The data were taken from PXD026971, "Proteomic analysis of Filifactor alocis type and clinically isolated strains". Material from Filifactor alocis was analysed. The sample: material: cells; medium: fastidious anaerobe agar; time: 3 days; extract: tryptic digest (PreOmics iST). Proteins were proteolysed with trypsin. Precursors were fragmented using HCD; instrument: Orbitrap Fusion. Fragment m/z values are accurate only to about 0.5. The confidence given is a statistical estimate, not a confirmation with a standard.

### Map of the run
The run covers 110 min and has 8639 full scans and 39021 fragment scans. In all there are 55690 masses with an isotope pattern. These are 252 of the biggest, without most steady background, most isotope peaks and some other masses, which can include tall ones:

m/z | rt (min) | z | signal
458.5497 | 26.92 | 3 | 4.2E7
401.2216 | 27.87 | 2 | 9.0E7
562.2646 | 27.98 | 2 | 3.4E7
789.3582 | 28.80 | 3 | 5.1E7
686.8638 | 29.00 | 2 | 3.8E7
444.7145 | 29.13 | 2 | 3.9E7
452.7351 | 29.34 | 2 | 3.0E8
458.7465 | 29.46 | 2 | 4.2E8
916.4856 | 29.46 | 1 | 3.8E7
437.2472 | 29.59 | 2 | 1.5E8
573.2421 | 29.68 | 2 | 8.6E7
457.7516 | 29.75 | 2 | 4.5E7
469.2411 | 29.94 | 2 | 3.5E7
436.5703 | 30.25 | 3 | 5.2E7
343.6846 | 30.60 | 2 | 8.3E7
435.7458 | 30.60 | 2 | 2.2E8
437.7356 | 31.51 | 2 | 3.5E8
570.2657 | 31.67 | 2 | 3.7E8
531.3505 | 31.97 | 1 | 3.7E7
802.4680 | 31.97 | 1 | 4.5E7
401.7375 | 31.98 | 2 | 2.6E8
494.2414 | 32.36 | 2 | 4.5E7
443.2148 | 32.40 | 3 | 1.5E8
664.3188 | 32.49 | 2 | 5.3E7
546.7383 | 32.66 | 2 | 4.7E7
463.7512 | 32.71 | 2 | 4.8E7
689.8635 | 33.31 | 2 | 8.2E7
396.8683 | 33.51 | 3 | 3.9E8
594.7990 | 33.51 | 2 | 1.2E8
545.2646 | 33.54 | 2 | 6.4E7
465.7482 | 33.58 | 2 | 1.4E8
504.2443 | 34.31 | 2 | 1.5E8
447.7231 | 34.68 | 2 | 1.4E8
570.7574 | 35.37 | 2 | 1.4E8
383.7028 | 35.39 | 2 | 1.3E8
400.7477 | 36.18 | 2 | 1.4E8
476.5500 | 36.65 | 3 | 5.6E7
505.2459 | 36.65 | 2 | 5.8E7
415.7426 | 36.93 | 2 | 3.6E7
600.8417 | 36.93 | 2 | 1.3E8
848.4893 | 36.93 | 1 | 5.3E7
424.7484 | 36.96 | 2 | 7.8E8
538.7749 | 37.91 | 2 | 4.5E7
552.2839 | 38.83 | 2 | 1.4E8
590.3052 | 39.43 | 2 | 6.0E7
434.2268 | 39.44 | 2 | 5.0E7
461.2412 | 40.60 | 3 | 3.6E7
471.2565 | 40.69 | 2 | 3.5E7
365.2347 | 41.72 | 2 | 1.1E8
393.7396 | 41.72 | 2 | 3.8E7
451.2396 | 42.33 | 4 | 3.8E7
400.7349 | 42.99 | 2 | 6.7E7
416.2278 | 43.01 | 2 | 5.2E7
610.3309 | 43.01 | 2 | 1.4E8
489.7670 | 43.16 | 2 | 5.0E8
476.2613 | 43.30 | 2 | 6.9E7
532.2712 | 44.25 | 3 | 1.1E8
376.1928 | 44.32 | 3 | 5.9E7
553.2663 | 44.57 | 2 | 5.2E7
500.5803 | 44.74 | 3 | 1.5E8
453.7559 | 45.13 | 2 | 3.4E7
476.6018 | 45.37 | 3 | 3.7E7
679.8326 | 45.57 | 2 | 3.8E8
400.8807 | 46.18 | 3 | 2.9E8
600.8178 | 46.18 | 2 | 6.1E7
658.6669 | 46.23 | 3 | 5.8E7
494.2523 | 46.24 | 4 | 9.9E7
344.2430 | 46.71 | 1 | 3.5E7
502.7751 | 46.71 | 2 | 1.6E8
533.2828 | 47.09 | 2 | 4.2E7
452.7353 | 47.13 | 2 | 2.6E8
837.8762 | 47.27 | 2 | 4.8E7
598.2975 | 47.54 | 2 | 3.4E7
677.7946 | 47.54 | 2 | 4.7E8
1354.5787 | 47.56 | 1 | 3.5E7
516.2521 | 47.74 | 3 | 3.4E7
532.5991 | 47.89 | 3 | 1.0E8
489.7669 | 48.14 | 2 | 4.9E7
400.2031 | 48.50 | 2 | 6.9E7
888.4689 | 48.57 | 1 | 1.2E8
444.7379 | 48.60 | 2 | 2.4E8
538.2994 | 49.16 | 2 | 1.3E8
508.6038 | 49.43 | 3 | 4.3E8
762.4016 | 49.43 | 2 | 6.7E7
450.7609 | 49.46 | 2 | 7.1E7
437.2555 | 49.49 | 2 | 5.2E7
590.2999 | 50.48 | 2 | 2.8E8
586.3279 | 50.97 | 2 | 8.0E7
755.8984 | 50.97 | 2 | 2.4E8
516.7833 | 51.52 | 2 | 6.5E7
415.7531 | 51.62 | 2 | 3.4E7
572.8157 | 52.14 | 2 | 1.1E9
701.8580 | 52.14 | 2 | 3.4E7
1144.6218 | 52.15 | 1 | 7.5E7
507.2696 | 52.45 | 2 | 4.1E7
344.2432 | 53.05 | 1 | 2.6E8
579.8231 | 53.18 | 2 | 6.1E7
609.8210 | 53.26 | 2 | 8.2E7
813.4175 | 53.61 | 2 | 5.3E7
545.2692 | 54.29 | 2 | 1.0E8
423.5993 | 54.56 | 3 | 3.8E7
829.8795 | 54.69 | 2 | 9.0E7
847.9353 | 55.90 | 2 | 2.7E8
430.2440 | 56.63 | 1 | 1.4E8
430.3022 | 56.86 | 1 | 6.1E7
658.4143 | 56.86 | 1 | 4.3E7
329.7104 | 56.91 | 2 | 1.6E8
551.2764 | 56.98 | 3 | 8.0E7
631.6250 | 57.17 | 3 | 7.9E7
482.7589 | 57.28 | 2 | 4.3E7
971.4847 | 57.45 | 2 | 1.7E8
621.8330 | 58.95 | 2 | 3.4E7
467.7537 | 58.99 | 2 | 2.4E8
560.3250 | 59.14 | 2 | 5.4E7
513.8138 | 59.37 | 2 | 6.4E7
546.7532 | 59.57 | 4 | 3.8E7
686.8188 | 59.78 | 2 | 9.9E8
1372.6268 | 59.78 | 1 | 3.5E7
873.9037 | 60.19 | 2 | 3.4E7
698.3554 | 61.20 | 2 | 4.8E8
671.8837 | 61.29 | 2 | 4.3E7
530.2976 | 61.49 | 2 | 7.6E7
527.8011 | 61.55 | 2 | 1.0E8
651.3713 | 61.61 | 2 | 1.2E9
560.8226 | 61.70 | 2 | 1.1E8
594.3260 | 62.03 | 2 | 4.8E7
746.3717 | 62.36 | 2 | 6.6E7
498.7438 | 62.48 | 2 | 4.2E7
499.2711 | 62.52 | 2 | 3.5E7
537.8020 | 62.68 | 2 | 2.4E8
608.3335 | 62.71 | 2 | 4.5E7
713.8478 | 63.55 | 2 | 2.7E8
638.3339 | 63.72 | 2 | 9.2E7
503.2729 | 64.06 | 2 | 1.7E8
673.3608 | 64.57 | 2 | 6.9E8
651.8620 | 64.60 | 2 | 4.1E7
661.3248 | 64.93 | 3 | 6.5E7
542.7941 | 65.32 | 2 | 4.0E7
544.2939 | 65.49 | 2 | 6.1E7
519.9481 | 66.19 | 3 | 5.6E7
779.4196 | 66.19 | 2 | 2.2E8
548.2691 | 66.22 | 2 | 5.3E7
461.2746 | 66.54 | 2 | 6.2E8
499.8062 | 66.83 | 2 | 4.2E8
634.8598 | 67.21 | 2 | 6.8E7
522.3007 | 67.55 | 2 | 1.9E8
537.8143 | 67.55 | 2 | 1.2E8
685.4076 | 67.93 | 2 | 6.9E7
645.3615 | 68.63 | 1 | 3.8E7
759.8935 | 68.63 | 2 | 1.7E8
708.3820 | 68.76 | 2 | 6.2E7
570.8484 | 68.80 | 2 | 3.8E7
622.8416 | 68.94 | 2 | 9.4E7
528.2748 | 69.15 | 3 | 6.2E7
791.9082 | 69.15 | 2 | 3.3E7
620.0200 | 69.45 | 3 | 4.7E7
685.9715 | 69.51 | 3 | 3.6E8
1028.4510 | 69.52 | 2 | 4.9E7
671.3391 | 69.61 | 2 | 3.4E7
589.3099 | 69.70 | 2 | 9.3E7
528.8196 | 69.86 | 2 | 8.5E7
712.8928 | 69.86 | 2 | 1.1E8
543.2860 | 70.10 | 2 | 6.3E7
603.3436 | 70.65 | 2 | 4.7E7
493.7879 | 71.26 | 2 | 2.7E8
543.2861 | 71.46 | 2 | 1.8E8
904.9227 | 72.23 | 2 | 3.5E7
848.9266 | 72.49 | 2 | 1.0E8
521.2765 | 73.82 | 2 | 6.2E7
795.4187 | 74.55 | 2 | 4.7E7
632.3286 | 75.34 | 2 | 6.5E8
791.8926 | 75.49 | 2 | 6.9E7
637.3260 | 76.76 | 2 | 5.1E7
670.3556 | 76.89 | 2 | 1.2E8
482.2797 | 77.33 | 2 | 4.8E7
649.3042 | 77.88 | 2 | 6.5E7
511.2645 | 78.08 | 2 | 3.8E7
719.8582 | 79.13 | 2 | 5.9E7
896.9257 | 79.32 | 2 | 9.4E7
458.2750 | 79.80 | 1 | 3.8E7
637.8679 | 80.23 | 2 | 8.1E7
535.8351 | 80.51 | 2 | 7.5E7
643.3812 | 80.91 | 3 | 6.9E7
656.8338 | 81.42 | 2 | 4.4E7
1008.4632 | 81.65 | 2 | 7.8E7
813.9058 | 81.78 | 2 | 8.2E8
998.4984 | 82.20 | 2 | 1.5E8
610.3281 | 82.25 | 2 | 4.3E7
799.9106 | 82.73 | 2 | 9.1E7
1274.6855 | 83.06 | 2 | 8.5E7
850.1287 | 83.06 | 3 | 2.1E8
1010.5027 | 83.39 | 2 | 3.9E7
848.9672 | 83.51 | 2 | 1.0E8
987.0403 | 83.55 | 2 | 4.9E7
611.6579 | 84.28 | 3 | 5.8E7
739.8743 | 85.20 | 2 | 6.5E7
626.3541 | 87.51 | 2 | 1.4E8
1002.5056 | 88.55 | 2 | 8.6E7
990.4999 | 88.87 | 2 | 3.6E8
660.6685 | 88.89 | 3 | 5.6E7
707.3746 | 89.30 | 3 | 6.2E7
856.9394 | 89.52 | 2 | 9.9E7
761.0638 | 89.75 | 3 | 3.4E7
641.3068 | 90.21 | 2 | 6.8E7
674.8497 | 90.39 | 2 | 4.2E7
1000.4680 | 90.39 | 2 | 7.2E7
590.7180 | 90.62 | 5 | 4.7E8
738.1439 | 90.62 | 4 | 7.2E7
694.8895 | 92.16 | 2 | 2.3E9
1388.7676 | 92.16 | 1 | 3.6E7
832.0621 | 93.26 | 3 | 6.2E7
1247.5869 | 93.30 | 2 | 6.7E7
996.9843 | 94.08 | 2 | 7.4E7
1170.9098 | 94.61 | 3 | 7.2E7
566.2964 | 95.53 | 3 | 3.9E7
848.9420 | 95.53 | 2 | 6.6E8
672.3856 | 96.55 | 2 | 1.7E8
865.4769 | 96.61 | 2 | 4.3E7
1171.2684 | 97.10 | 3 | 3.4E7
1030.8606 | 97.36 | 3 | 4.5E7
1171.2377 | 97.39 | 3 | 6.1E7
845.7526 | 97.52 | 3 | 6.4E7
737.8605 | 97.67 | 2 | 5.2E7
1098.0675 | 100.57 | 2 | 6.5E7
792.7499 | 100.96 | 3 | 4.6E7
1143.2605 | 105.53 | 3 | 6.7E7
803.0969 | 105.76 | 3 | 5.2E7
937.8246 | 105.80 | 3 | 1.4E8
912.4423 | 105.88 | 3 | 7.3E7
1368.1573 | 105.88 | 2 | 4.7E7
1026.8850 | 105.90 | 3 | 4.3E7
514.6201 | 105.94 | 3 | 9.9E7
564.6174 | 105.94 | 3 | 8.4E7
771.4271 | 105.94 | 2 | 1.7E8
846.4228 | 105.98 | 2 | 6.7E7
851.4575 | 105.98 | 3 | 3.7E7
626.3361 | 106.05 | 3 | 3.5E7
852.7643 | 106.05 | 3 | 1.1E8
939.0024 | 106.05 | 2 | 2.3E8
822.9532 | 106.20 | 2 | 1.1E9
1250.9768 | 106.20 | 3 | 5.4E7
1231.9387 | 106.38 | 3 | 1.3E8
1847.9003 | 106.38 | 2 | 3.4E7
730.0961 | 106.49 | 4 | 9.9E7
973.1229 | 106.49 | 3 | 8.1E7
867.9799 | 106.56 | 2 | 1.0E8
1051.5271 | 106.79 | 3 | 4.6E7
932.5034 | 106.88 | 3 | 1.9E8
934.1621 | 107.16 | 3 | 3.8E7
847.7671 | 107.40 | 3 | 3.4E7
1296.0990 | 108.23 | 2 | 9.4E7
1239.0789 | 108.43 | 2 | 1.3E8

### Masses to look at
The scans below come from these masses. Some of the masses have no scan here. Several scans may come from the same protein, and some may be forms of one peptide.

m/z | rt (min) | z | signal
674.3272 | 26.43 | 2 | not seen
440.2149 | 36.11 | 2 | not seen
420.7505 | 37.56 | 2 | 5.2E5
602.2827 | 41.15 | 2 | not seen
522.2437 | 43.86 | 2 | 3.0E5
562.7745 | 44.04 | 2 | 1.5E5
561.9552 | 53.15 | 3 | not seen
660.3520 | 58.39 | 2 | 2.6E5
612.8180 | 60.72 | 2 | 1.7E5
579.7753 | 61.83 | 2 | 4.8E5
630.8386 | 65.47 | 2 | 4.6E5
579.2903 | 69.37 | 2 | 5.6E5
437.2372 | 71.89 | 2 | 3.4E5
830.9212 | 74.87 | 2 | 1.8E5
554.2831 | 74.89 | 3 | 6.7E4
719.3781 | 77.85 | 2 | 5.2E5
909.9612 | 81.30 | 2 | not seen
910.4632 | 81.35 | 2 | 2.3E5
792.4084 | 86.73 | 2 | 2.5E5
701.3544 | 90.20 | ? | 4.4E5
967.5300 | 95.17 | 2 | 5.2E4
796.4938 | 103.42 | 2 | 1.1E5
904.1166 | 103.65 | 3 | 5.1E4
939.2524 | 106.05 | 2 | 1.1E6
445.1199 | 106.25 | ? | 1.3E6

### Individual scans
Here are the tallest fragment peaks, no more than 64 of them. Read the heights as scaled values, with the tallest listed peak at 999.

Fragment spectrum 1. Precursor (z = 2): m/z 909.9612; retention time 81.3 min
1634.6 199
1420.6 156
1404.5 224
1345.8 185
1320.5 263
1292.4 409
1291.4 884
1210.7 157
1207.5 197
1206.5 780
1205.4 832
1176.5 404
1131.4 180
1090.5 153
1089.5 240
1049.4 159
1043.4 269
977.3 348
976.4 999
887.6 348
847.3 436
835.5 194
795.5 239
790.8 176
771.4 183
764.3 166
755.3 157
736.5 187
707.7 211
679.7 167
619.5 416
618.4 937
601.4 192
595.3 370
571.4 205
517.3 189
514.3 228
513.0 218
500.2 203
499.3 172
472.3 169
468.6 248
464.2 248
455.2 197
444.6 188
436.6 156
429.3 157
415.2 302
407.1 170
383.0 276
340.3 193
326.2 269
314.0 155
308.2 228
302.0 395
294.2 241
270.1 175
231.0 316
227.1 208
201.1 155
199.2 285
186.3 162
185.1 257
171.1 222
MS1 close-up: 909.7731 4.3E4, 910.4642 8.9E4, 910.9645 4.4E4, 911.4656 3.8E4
Proposed sequence: IATEIDSLENDPNLFK (prob. 99%)
Peak identities:
976.4 → y8
618.4 → y5
1291.4 → y11
847.3 → y7
619.5 → y5+i
1292.4 → y11+i
1176.5 → y10
977.3 → y8+i
415.2 → b4
185.1 → b2
294.2 → y2
1089.5 → y9
500.2 → a5
407.1 → y3
1090.5 → y9+i

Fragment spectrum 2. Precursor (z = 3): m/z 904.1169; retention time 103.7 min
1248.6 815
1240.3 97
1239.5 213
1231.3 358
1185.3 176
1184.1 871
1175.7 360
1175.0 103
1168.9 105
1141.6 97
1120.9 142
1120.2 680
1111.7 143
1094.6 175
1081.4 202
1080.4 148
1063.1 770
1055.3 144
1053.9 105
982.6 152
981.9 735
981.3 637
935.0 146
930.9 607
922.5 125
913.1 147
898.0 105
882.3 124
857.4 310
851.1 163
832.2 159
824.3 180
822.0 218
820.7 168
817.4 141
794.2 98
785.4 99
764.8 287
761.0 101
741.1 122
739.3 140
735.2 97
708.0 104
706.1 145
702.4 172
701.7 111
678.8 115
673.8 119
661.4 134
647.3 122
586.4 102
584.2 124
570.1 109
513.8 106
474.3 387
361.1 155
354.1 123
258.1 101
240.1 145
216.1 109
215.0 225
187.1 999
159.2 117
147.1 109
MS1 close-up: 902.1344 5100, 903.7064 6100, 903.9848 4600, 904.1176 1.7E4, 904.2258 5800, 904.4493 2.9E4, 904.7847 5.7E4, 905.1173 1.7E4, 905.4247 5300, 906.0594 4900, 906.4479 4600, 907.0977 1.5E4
Proposed sequence: TLEQNYTFADLLRDVNDIDGIER (prob. 99%)
Peak identities:
187.1 → a2
1184.1 → y20^2
1248.6 → y21^2
1063.1 → y18^2
981.9 → y17^2
1120.2 → y19^2
930.9 → y16^2
474.3 → y4
857.4 → y15^2
764.8 → y13^2
215.0 → b2
822.0 → y14^2
702.4 → y6
817.4 → y7
708.0 → y12^2
586.4 → b5

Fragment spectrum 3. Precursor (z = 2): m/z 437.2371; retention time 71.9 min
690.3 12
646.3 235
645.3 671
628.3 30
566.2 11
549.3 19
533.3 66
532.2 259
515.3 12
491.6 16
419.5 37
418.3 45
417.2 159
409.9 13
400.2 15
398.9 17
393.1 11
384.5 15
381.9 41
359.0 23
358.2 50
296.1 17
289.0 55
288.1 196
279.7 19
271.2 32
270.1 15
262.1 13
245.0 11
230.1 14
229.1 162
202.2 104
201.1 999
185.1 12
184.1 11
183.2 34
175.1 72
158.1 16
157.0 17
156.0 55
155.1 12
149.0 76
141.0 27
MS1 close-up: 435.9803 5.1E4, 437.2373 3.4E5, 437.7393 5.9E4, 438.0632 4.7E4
Proposed sequence: DILDEIR (prob. 99%)
Peak identities:
201.1 → a2
645.3 → y5
532.2 → y4
646.3 → y5+i
288.1 → y2
229.1 → b2
417.2 → y3
175.1 → y1
533.3 → y4+i
418.3 → y3+i
271.2 → y2-17
628.3 → y5-17

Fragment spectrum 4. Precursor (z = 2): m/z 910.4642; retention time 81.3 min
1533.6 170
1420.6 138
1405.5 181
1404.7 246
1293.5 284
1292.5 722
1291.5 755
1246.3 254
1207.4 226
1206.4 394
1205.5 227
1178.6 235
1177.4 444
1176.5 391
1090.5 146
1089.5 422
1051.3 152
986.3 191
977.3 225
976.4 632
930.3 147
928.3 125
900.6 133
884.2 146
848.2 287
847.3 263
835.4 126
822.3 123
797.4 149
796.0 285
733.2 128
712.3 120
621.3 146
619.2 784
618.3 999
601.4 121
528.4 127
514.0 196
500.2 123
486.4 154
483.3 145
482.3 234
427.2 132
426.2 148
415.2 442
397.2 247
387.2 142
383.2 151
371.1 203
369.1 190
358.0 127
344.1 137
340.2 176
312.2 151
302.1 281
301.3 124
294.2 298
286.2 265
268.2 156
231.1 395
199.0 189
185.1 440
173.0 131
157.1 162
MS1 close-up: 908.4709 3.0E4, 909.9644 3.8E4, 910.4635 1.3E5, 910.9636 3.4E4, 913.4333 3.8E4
Proposed sequence: IATEIDSLENDPNLFK isolated at M+1 (prob. 99%)
Peak identities:
618.3 → y5
1291.5 → y11
1292.5 → y11+i
976.4 → y8
415.2 → b4
185.1 → b2
1089.5 → y9
1176.5 → y10
294.2 → y2
286.2 → b3
847.3 → y7
397.2 → b4-18
1404.7 → y12
977.3 → y8+i
1405.5 → y12+i
1533.6 → y13
157.1 → a2
268.2 → b3-18
1090.5 → y9+i
387.2 → a4
733.2 → y6
500.2 → a5
712.3 → b7-18

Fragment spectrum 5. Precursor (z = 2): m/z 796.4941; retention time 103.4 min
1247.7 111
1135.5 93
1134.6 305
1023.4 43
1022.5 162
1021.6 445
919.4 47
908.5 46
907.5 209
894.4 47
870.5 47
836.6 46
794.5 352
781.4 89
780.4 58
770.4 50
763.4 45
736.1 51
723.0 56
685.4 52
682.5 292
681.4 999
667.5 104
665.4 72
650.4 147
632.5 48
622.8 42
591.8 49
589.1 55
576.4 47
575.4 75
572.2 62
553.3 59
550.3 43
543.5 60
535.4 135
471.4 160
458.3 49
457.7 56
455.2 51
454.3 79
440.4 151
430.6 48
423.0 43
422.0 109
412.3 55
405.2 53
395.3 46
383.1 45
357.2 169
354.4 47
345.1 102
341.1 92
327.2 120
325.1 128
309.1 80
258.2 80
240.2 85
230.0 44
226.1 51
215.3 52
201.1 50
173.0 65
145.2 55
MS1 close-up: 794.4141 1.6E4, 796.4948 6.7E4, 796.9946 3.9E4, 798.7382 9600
Proposed sequence: GSLSLINLIPINPIK (prob. 99%)
Peak identities:
681.4 → y6
1021.6 → y9
794.5 → y7
1134.6 → y10
682.5 → y6+i
907.5 → y8
357.2 → y3
1022.5 → y9+i
471.4 → y4
327.2 → b4-18
1247.7 → y11
345.1 → b4
1135.5 → y10+i
781.4 → b8-17
240.2 → b3-18
258.2 → b3
553.3 → b6-18
780.4 → b8-18
145.2 → b2
685.4 → b7
770.4 → a8
458.3 → b5
894.4 → b9-17
908.5 → y8+i
230.0 → a3

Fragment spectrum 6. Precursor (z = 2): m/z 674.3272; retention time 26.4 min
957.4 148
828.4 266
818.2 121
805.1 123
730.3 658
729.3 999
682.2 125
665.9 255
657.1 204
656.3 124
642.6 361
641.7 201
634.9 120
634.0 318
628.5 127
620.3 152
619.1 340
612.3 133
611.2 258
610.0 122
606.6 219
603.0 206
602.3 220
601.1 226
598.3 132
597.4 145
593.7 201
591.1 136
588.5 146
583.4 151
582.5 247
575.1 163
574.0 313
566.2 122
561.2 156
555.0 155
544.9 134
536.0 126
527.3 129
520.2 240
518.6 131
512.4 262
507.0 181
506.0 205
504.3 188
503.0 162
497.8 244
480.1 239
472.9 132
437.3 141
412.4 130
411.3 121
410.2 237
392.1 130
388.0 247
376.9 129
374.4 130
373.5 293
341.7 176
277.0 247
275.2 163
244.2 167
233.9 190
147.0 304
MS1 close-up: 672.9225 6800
Proposed sequence: M[Oxidation]EDQVPEEVKK (prob. 99%)
Peak identities:
729.3 → y6
619.1 → b5
147.0 → y1
828.4 → y7
277.0 → b2
601.1 → b5-18
275.2 → y2
503.0 → b4-17
620.3 → b5+i
392.1 → b3

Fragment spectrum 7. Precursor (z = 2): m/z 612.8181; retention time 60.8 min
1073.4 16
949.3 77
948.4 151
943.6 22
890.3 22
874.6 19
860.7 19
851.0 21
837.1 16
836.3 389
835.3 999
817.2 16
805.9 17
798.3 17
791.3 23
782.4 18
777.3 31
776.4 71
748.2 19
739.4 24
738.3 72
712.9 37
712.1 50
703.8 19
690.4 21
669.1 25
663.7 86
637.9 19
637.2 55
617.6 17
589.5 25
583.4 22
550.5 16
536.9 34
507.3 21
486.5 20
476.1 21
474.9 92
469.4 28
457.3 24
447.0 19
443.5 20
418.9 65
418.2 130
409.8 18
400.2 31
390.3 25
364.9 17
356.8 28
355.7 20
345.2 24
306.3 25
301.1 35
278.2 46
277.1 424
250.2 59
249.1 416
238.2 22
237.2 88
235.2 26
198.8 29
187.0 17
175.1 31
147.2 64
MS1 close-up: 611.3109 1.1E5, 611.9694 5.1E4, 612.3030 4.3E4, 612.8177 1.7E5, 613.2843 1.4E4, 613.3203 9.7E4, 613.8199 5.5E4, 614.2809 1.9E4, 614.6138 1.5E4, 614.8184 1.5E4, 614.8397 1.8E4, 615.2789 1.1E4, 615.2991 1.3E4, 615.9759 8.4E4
Proposed sequence: YIIPTTTEMR (prob. 99%)
Peak identities:
835.3 → y7
277.1 → b2
249.1 → a2
836.3 → y7+i
948.4 → y8
418.2 → y7^2
474.9 → y8^2
949.3 → y8+i
738.3 → y6
637.2 → y5
175.1 → y1
469.4 → b4-18
390.3 → b3
739.4 → y6+i

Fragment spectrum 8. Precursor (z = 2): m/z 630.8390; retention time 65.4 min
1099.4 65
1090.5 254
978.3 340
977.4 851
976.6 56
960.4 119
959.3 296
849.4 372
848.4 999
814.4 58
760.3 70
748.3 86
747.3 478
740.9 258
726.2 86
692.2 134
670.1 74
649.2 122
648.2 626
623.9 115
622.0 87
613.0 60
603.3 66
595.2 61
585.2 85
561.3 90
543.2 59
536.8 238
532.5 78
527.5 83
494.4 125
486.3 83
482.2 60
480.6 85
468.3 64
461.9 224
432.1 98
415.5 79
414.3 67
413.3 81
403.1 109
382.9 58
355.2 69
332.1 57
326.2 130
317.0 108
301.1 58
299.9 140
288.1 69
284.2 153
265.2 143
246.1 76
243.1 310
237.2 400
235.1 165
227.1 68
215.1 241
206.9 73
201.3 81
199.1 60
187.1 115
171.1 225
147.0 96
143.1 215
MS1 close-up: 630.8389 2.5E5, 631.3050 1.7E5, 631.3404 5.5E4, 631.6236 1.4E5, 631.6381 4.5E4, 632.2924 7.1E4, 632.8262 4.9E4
Proposed sequence: GLIETVSEDAVK (prob. 99%)
Peak identities:
848.4 → y8
977.4 → y9
648.2 → y6
747.3 → y7
849.4 → y8+i
978.3 → y9+i
1090.5 → y10
536.8 → y10-18^2
171.1 → b2
143.1 → a2
284.2 → b3
649.2 → y6+i
317.0 → y3
432.1 → y4
147.0 → y1
561.3 → y5
622.0 → parent-18^2
748.3 → y7+i
486.3 → a5
413.3 → b4
246.1 → y2
595.2 → b6-18
543.2 → y5-18

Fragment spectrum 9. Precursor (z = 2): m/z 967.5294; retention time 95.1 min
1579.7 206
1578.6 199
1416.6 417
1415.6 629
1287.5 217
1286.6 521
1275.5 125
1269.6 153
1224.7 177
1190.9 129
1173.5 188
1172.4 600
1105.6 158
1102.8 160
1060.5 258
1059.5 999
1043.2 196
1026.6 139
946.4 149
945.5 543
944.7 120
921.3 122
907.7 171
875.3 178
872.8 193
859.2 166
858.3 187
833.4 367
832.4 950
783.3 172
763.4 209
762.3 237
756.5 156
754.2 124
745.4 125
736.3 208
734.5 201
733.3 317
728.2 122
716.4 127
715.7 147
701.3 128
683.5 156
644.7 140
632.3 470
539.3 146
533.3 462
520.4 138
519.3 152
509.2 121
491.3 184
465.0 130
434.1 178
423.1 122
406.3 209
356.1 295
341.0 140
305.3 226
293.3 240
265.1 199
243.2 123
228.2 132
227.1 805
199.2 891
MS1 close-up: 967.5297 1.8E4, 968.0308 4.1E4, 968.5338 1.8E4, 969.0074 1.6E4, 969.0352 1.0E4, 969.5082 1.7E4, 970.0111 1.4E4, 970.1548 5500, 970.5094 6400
Proposed sequence: LLEYENLNIVTVVESAK (prob. 99%)
Peak identities:
1059.5 → y10
832.4 → y8
199.2 → a2
227.1 → b2
1415.6 → y13
1172.4 → y11
945.5 → y9
1286.6 → y12
632.3 → y6
533.3 → y5
1416.6 → y13+i
833.4 → y8+i
733.3 → y7
356.1 → b3
1060.5 → y10+i
762.3 → b6
1287.5 → y12+i
1579.7 → y14+i
1578.6 → y14
1173.5 → y11+i
858.3 → b7-17
491.3 → a4
434.1 → y4
875.3 → b7
1269.6 → y12-17
519.3 → b4
946.4 → y9+i
716.4 → y7-17
745.4 → b6-17

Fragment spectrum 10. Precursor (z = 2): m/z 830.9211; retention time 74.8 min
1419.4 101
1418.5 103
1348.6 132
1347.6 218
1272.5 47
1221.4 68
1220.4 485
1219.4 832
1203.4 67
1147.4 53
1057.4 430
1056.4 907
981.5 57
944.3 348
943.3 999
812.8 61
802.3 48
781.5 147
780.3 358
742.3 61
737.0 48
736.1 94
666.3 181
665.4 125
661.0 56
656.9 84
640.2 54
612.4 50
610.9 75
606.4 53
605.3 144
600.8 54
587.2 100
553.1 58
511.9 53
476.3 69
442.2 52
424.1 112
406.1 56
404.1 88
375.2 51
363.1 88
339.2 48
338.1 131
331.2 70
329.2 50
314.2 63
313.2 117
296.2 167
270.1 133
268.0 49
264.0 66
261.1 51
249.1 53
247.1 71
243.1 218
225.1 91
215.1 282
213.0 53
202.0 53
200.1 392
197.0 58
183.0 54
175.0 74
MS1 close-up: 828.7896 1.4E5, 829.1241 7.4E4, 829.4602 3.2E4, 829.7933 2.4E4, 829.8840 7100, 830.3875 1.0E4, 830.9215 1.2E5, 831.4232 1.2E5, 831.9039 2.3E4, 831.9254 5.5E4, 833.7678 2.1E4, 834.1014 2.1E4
Proposed sequence: EIAQYLYNNTIYR (prob. 99%)
Peak identities:
943.3 → y7
1056.4 → y8
1219.4 → y9
1220.4 → y9+i
1057.4 → y8+i
780.3 → y6
944.3 → y7+i
215.1 → a2
1347.6 → y10
243.1 → b2
666.3 → y5
296.2 → b3-18
605.3 → b5
1348.6 → y10+i
338.1 → y2
665.4 → y10-18^2
424.1 → b4-18
1418.5 → y11
1419.4 → y11+i
587.2 → b5-18
225.1 → b2-18
175.0 → y1
606.4 → b5+i
442.2 → b4

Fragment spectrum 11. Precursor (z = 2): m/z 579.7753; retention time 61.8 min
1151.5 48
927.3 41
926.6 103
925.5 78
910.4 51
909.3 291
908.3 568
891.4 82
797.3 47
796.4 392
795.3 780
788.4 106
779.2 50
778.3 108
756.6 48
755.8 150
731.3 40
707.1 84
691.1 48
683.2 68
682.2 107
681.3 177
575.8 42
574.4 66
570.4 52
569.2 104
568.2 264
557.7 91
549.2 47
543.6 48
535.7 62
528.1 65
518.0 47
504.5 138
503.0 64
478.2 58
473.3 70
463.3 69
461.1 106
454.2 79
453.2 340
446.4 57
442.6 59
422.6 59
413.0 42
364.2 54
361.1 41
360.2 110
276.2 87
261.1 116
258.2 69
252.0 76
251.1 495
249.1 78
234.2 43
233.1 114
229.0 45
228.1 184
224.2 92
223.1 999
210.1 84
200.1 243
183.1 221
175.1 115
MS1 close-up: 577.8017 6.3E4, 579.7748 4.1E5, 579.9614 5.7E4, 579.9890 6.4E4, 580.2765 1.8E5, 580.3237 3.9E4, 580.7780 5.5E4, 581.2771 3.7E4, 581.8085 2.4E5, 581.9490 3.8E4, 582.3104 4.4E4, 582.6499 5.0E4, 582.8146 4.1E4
Proposed sequence: SYLNLDYDR (prob. 99%)
Peak identities:
223.1 → a2
795.3 → y6
908.3 → y7
251.1 → b2
796.4 → y6+i
453.2 → y3
909.3 → y7+i
568.2 → y4
681.3 → y5
175.1 → y1
233.1 → b2-18
778.3 → y6-17
461.1 → b4-17
569.2 → y4+i
891.4 → y7-17
454.2 → y3+i
478.2 → b4
364.2 → b3
779.2 → y6-17+i

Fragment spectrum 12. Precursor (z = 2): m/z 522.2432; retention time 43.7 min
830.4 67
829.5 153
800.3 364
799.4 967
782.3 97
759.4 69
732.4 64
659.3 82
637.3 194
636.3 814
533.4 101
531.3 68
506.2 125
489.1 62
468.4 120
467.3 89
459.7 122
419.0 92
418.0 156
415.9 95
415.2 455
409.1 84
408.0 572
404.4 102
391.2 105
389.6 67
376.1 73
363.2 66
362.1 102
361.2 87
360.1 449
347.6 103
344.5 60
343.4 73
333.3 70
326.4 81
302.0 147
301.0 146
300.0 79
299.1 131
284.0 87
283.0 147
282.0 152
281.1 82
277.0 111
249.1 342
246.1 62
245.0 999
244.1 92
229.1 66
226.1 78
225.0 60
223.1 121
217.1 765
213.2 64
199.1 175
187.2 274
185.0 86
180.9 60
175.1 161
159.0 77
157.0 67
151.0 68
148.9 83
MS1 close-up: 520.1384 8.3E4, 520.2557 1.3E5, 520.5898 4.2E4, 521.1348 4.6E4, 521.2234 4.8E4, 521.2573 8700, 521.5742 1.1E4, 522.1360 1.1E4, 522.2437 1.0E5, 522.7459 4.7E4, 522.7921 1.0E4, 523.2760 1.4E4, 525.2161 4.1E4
Proposed sequence: DEYIYGQR (prob. 45%); other (prob. 55%)
Peak identities:
245.0 → b2
799.4 → y6
636.3 → y5
217.1 → a2
408.0 → b3
360.1 → y3
800.3 → y6+i
637.3 → y5+i
175.1 → y1
506.2 → y4-17
782.3 → y6-17
361.2 → y3+i
409.1 → b3+i
157.0 → y1-18

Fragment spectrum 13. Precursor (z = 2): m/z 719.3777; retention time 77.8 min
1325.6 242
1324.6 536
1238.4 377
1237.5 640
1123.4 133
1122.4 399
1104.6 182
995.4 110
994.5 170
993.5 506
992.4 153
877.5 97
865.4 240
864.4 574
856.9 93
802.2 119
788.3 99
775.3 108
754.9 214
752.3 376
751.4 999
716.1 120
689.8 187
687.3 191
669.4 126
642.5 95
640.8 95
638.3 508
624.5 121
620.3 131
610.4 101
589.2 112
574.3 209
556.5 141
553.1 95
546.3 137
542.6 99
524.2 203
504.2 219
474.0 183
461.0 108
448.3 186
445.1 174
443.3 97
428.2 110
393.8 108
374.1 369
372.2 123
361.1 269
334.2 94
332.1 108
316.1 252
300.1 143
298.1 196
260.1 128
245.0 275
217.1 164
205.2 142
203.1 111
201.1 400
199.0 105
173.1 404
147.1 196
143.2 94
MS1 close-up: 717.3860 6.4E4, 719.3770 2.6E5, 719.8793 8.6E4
Proposed sequence: LSDEEILNYTLK (prob. 99%)
Peak identities:
751.4 → y6
1237.5 → y10
864.4 → y7
1324.6 → y11
638.3 → y5
993.5 → y8
173.1 → a2
201.1 → b2
1122.4 → y9
1238.4 → y10+i
752.3 → y6+i
361.1 → y3
316.1 → b3
1325.6 → y11+i
865.4 → y7+i
574.3 → b5
524.2 → y4
298.1 → b3-18
147.1 → y1
687.3 → b6
445.1 → b4
994.5 → y8+i
546.3 → a5
1123.4 → y9+i
620.3 → y5-18
260.1 → y2

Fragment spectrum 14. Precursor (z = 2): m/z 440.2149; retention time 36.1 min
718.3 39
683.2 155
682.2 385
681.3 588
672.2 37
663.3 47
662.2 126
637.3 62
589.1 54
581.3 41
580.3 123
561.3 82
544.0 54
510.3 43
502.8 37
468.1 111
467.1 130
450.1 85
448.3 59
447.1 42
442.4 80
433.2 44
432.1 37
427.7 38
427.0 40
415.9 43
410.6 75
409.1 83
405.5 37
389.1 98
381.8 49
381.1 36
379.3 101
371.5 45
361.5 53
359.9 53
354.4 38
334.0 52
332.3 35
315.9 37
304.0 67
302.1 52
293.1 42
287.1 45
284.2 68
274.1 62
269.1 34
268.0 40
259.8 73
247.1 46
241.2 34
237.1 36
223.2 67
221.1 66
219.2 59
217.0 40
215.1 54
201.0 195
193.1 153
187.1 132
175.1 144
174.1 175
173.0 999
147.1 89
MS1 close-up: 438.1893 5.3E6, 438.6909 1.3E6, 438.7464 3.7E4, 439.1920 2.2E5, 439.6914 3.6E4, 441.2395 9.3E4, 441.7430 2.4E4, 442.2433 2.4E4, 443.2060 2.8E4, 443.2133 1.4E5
Proposed sequence: unknown

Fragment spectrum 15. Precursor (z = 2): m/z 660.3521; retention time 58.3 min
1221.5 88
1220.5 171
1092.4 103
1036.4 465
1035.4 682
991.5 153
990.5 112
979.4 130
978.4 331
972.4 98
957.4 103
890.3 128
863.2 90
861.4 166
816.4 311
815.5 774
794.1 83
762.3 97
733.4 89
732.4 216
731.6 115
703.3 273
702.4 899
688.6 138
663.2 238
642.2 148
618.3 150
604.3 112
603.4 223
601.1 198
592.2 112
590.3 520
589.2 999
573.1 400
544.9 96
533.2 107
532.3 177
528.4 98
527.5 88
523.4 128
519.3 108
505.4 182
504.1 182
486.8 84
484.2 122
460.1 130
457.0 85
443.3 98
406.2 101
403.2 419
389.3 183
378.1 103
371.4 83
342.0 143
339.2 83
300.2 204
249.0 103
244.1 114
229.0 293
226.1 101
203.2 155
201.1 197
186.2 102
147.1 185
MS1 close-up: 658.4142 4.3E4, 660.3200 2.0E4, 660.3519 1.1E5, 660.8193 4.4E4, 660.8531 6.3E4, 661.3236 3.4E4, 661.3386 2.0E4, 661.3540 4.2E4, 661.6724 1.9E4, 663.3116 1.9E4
Proposed sequence: VGQGYIIGEERV (prob. 99%)
Peak identities:
589.2 → y5
702.4 → y6
815.5 → y7
1035.4 → y9
590.3 → y5+i
1036.4 → y9+i
403.2 → y3
978.4 → y8
816.4 → y7+i
703.3 → y6+i
532.3 → y4
1220.5 → y11
618.3 → b6
342.0 → b4
979.4 → y8+i
1221.5 → y11+i

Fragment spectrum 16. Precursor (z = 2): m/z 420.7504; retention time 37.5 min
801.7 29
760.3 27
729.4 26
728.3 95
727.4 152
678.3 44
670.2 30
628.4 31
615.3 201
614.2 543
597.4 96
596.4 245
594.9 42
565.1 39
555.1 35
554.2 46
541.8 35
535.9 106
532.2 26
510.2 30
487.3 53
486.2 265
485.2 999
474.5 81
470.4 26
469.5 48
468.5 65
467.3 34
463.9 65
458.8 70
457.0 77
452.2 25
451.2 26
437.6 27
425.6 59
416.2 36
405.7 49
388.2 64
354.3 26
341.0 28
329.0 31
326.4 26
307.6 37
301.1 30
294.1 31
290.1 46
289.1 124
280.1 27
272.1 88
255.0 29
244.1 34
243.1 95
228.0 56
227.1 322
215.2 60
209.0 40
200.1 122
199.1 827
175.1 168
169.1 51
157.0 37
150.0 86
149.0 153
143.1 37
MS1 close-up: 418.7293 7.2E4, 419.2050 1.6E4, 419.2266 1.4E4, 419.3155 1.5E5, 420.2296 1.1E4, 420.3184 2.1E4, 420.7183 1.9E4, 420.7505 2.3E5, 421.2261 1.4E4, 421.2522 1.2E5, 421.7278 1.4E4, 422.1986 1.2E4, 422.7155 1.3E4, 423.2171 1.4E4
Proposed sequence: LLEPVNR (prob. 99%)
Peak identities:
485.2 → y4
199.1 → a2
614.2 → y5
227.1 → b2
486.2 → y4+i
596.4 → y5-18
615.3 → y5+i
175.1 → y1
727.4 → y6
289.1 → y2
597.4 → y5-18+i
243.1 → y4^2
272.1 → y2-17
388.2 → y3
209.0 → b2-18

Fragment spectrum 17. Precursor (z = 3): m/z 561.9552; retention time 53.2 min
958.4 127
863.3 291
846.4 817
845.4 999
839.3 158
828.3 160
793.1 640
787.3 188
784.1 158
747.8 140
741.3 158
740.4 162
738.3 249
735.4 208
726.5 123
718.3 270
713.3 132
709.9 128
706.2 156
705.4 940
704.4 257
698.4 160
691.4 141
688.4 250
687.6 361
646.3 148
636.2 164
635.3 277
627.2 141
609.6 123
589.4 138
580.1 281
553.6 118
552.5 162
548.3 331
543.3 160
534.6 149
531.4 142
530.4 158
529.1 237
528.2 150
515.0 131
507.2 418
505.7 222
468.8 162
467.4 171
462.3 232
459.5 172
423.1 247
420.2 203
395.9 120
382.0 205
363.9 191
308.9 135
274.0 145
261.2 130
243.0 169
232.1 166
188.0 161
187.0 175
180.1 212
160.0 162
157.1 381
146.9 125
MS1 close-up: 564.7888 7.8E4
Proposed sequence: VC[Carbamidomethyl]ESLHLPIQSGSTR (prob. 95%)
Peak identities:
845.4 → y8
793.1 → y14^2
507.2 → y5
157.1 → y1-18
548.3 → y10^2
635.3 → y6
423.1 → y8^2
420.2 → y4 or b7^2
363.9 → b6^2
232.1 → a2
468.8 → b8^2
839.3 → b7
589.4 → b10^2 or b5
958.4 → y9
726.5 → b6

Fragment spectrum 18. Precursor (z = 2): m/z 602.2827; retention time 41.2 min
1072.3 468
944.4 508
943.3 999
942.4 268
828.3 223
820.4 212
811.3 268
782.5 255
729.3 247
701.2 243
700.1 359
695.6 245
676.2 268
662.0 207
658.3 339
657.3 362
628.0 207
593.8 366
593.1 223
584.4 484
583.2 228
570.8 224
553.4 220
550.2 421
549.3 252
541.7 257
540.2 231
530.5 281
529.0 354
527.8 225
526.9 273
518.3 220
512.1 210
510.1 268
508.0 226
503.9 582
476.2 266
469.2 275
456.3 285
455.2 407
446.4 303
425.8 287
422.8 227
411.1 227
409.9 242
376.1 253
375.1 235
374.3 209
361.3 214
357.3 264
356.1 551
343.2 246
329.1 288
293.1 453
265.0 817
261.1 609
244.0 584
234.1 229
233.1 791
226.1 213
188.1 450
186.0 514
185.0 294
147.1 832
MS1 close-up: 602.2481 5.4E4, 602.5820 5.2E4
Proposed sequence: MEDQVPEEVK (prob. 99%)
Peak identities:
943.3 → y8
147.1 → y1
233.1 → a2
261.1 → b2
503.9 → b4 or y4
944.4 → y8+i
1072.3 → y9
700.1 → y6 or b6
811.3 → y7-17 or b7-18
376.1 → b3
375.1 → y3
583.2 → y5-18
593.1 → parent-18^2
828.3 → y7

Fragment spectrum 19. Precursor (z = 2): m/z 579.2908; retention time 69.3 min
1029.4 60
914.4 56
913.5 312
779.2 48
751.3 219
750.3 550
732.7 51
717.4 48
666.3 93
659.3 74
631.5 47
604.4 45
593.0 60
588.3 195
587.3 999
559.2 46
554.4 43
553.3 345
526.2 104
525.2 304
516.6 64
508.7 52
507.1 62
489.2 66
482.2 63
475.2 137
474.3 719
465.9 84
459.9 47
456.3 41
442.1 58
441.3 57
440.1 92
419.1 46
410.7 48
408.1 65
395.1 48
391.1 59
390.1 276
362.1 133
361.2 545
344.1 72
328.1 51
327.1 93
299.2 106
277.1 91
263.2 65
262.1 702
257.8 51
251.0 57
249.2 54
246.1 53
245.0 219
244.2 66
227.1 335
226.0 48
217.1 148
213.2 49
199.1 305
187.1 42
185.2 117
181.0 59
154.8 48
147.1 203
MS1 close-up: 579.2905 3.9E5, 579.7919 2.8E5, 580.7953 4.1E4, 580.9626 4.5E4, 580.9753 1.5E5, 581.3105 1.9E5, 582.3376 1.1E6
Proposed sequence: EDYYLLVDK (prob. 99%)
Peak identities:
587.3 → y5
474.3 → y4
262.1 → y2
750.3 → y6
361.2 → y3
227.1 → b2-18
913.5 → y7
390.1 → b3-18
245.0 → b2
751.3 → y6+i
147.1 → y1
588.3 → y5+i
217.1 → a2
475.2 → y4+i
362.1 → y3+i
666.3 → b5-18
344.1 → y3-17
408.1 → b3
914.4 → y7+i
456.3 → y4-18

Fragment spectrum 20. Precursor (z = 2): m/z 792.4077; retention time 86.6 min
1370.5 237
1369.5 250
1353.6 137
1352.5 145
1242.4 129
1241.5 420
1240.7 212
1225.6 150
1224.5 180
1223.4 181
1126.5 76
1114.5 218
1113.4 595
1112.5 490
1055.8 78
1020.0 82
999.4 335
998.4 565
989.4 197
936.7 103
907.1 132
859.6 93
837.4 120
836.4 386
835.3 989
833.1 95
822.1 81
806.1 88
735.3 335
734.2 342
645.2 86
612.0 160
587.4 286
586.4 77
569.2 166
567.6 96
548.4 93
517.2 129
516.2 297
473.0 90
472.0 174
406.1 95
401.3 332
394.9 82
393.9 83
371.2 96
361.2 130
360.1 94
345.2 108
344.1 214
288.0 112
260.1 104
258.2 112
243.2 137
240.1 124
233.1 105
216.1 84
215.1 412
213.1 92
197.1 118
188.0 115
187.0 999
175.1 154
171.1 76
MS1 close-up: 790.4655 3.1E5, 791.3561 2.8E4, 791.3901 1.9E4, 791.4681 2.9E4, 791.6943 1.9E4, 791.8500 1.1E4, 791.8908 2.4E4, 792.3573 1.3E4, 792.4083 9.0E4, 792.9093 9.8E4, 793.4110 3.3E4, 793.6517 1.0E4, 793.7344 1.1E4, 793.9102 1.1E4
Proposed sequence: TLEQNYTFADLLR (prob. 99%)
Peak identities:
187.0 → a2
835.3 → y7
998.4 → y8
1112.5 → y9
215.1 → b2
836.4 → y7+i
734.2 → y6
999.4 → y8+i
401.3 → y3
516.2 → y4
587.4 → y5
1369.5 → y11
1370.5 → y11+i
344.1 → b3
1240.7 → y10
472.0 → b4
569.2 → b5-17
175.1 → y1
1352.5 → y11-17
1353.6 → y11-17+i
517.2 → y4+i
197.1 → b2-18
288.0 → y2
586.4 → b5

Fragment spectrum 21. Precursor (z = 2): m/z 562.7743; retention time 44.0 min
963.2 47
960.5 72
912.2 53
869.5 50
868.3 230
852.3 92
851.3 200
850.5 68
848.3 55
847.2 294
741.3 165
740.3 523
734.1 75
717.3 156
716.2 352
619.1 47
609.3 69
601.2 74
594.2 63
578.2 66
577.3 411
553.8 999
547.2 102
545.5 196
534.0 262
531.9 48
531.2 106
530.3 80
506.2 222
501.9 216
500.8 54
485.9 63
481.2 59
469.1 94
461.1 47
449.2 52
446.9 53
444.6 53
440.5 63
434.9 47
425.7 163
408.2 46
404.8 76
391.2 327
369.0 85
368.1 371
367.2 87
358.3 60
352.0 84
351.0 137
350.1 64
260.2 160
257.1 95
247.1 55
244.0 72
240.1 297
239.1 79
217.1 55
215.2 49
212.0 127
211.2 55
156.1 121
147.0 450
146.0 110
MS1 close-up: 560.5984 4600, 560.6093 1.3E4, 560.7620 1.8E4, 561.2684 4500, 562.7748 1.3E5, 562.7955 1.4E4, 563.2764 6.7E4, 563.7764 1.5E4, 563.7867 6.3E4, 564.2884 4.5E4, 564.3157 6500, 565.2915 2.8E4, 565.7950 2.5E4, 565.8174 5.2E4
Proposed sequence: QQQYADMIK (prob. 99%)
Peak identities:
553.8 → parent-18^2
740.3 → y6
147.0 → y1
577.3 → y5
368.1 → b3-17
716.2 → b6-18
391.2 → y3
240.1 → b2-17
847.2 → b7-18
868.3 → y7
506.2 → y4
851.3 → y7-17
741.3 → y6+i
425.7 → y7-18^2
260.2 → y2
717.3 → b6-18+i
531.2 → b4-17
257.1 → b2
852.3 → y7-17+i
367.2 → b3-18
369.0 → b3-17+i
239.1 → b2-18
601.2 → b5-18
960.5 → b8-18
578.2 → y5+i
869.5 → y7+i
619.1 → b5

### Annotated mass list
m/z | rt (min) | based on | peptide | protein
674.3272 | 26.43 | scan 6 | M[Oxidation]EDQVPEEVKK | miaB
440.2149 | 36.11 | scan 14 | unknown | -
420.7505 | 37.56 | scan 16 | LLEPVNR | miaB
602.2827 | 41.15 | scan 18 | MEDQVPEEVK | miaB
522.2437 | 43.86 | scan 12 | DEYIYGQR (only a guess) | ATP synthase, subunit C (D6GT58), if the peptide is right
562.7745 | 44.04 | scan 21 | QQQYADMIK | miaB
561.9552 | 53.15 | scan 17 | VC[Carbamidomethyl]ESLHLPIQSGSTR | miaB
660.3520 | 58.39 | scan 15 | VGQGYIIGEERV | Stage 0 sporulation protein A homolog (D6GQV6)
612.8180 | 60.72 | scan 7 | YIIPTTTEMR | ATP synthase, subunit C (D6GT58)
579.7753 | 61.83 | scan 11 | SYLNLDYDR | ATP synthase, subunit C (D6GT58)
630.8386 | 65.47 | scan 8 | GLIETVSEDAVK | miaB
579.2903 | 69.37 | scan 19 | EDYYLLVDK | miaB
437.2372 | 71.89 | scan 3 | DILDEIR | miaB
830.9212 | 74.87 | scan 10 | EIAQYLYNNTIYR | ATP synthase, subunit C (D6GT58)
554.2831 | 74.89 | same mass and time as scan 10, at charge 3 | EIAQYLYNNTIYR | ATP synthase, subunit C (D6GT58)
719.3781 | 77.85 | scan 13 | LSDEEILNYTLK | ATP synthase, subunit C (D6GT58)
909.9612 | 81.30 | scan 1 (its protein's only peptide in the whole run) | IATEIDSLENDPNLFK | DUF2339 domain-containing protein (E8RKB0) (rests on one peptide)
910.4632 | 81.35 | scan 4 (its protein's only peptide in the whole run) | IATEIDSLENDPNLFK isolated at M+1 | DUF2339 domain-containing protein (E8RKB0) (rests on one peptide)
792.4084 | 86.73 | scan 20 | TLEQNYTFADLLR | miaB
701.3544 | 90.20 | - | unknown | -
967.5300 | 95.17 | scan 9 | LLEYENLNIVTVVESAK | ATP synthase, subunit C (D6GT58)
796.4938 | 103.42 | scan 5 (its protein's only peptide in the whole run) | GSLSLINLIPINPIK | rlmN (rests on one peptide)
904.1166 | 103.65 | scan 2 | TLEQNYTFADLLRDVNDIDGIER | miaB
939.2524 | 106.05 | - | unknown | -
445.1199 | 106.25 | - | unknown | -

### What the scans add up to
- Scans 2, 3, 6, 8, 16, 17, 18, 19, 20 and 21: 10 peptides of tRNA-2-methylthio-N(6)-dimethylallyladenosine synthase (miaB, D6GSL4). These scans cover residues 5-16, 18-26, 217-223, 246-268, 293-307, 319-327, 384-394 and 400-406 of its 483 residues.
- Scans 7, 9, 10, 11 and 13: 5 peptides of ATP synthase, subunit C (HMPREF0389_01296, D6GT58). These scans cover residues 38-50, 130-138, 228-239, 314-330 and 339-348 of its 352 residues. Scan 12 may belong here too.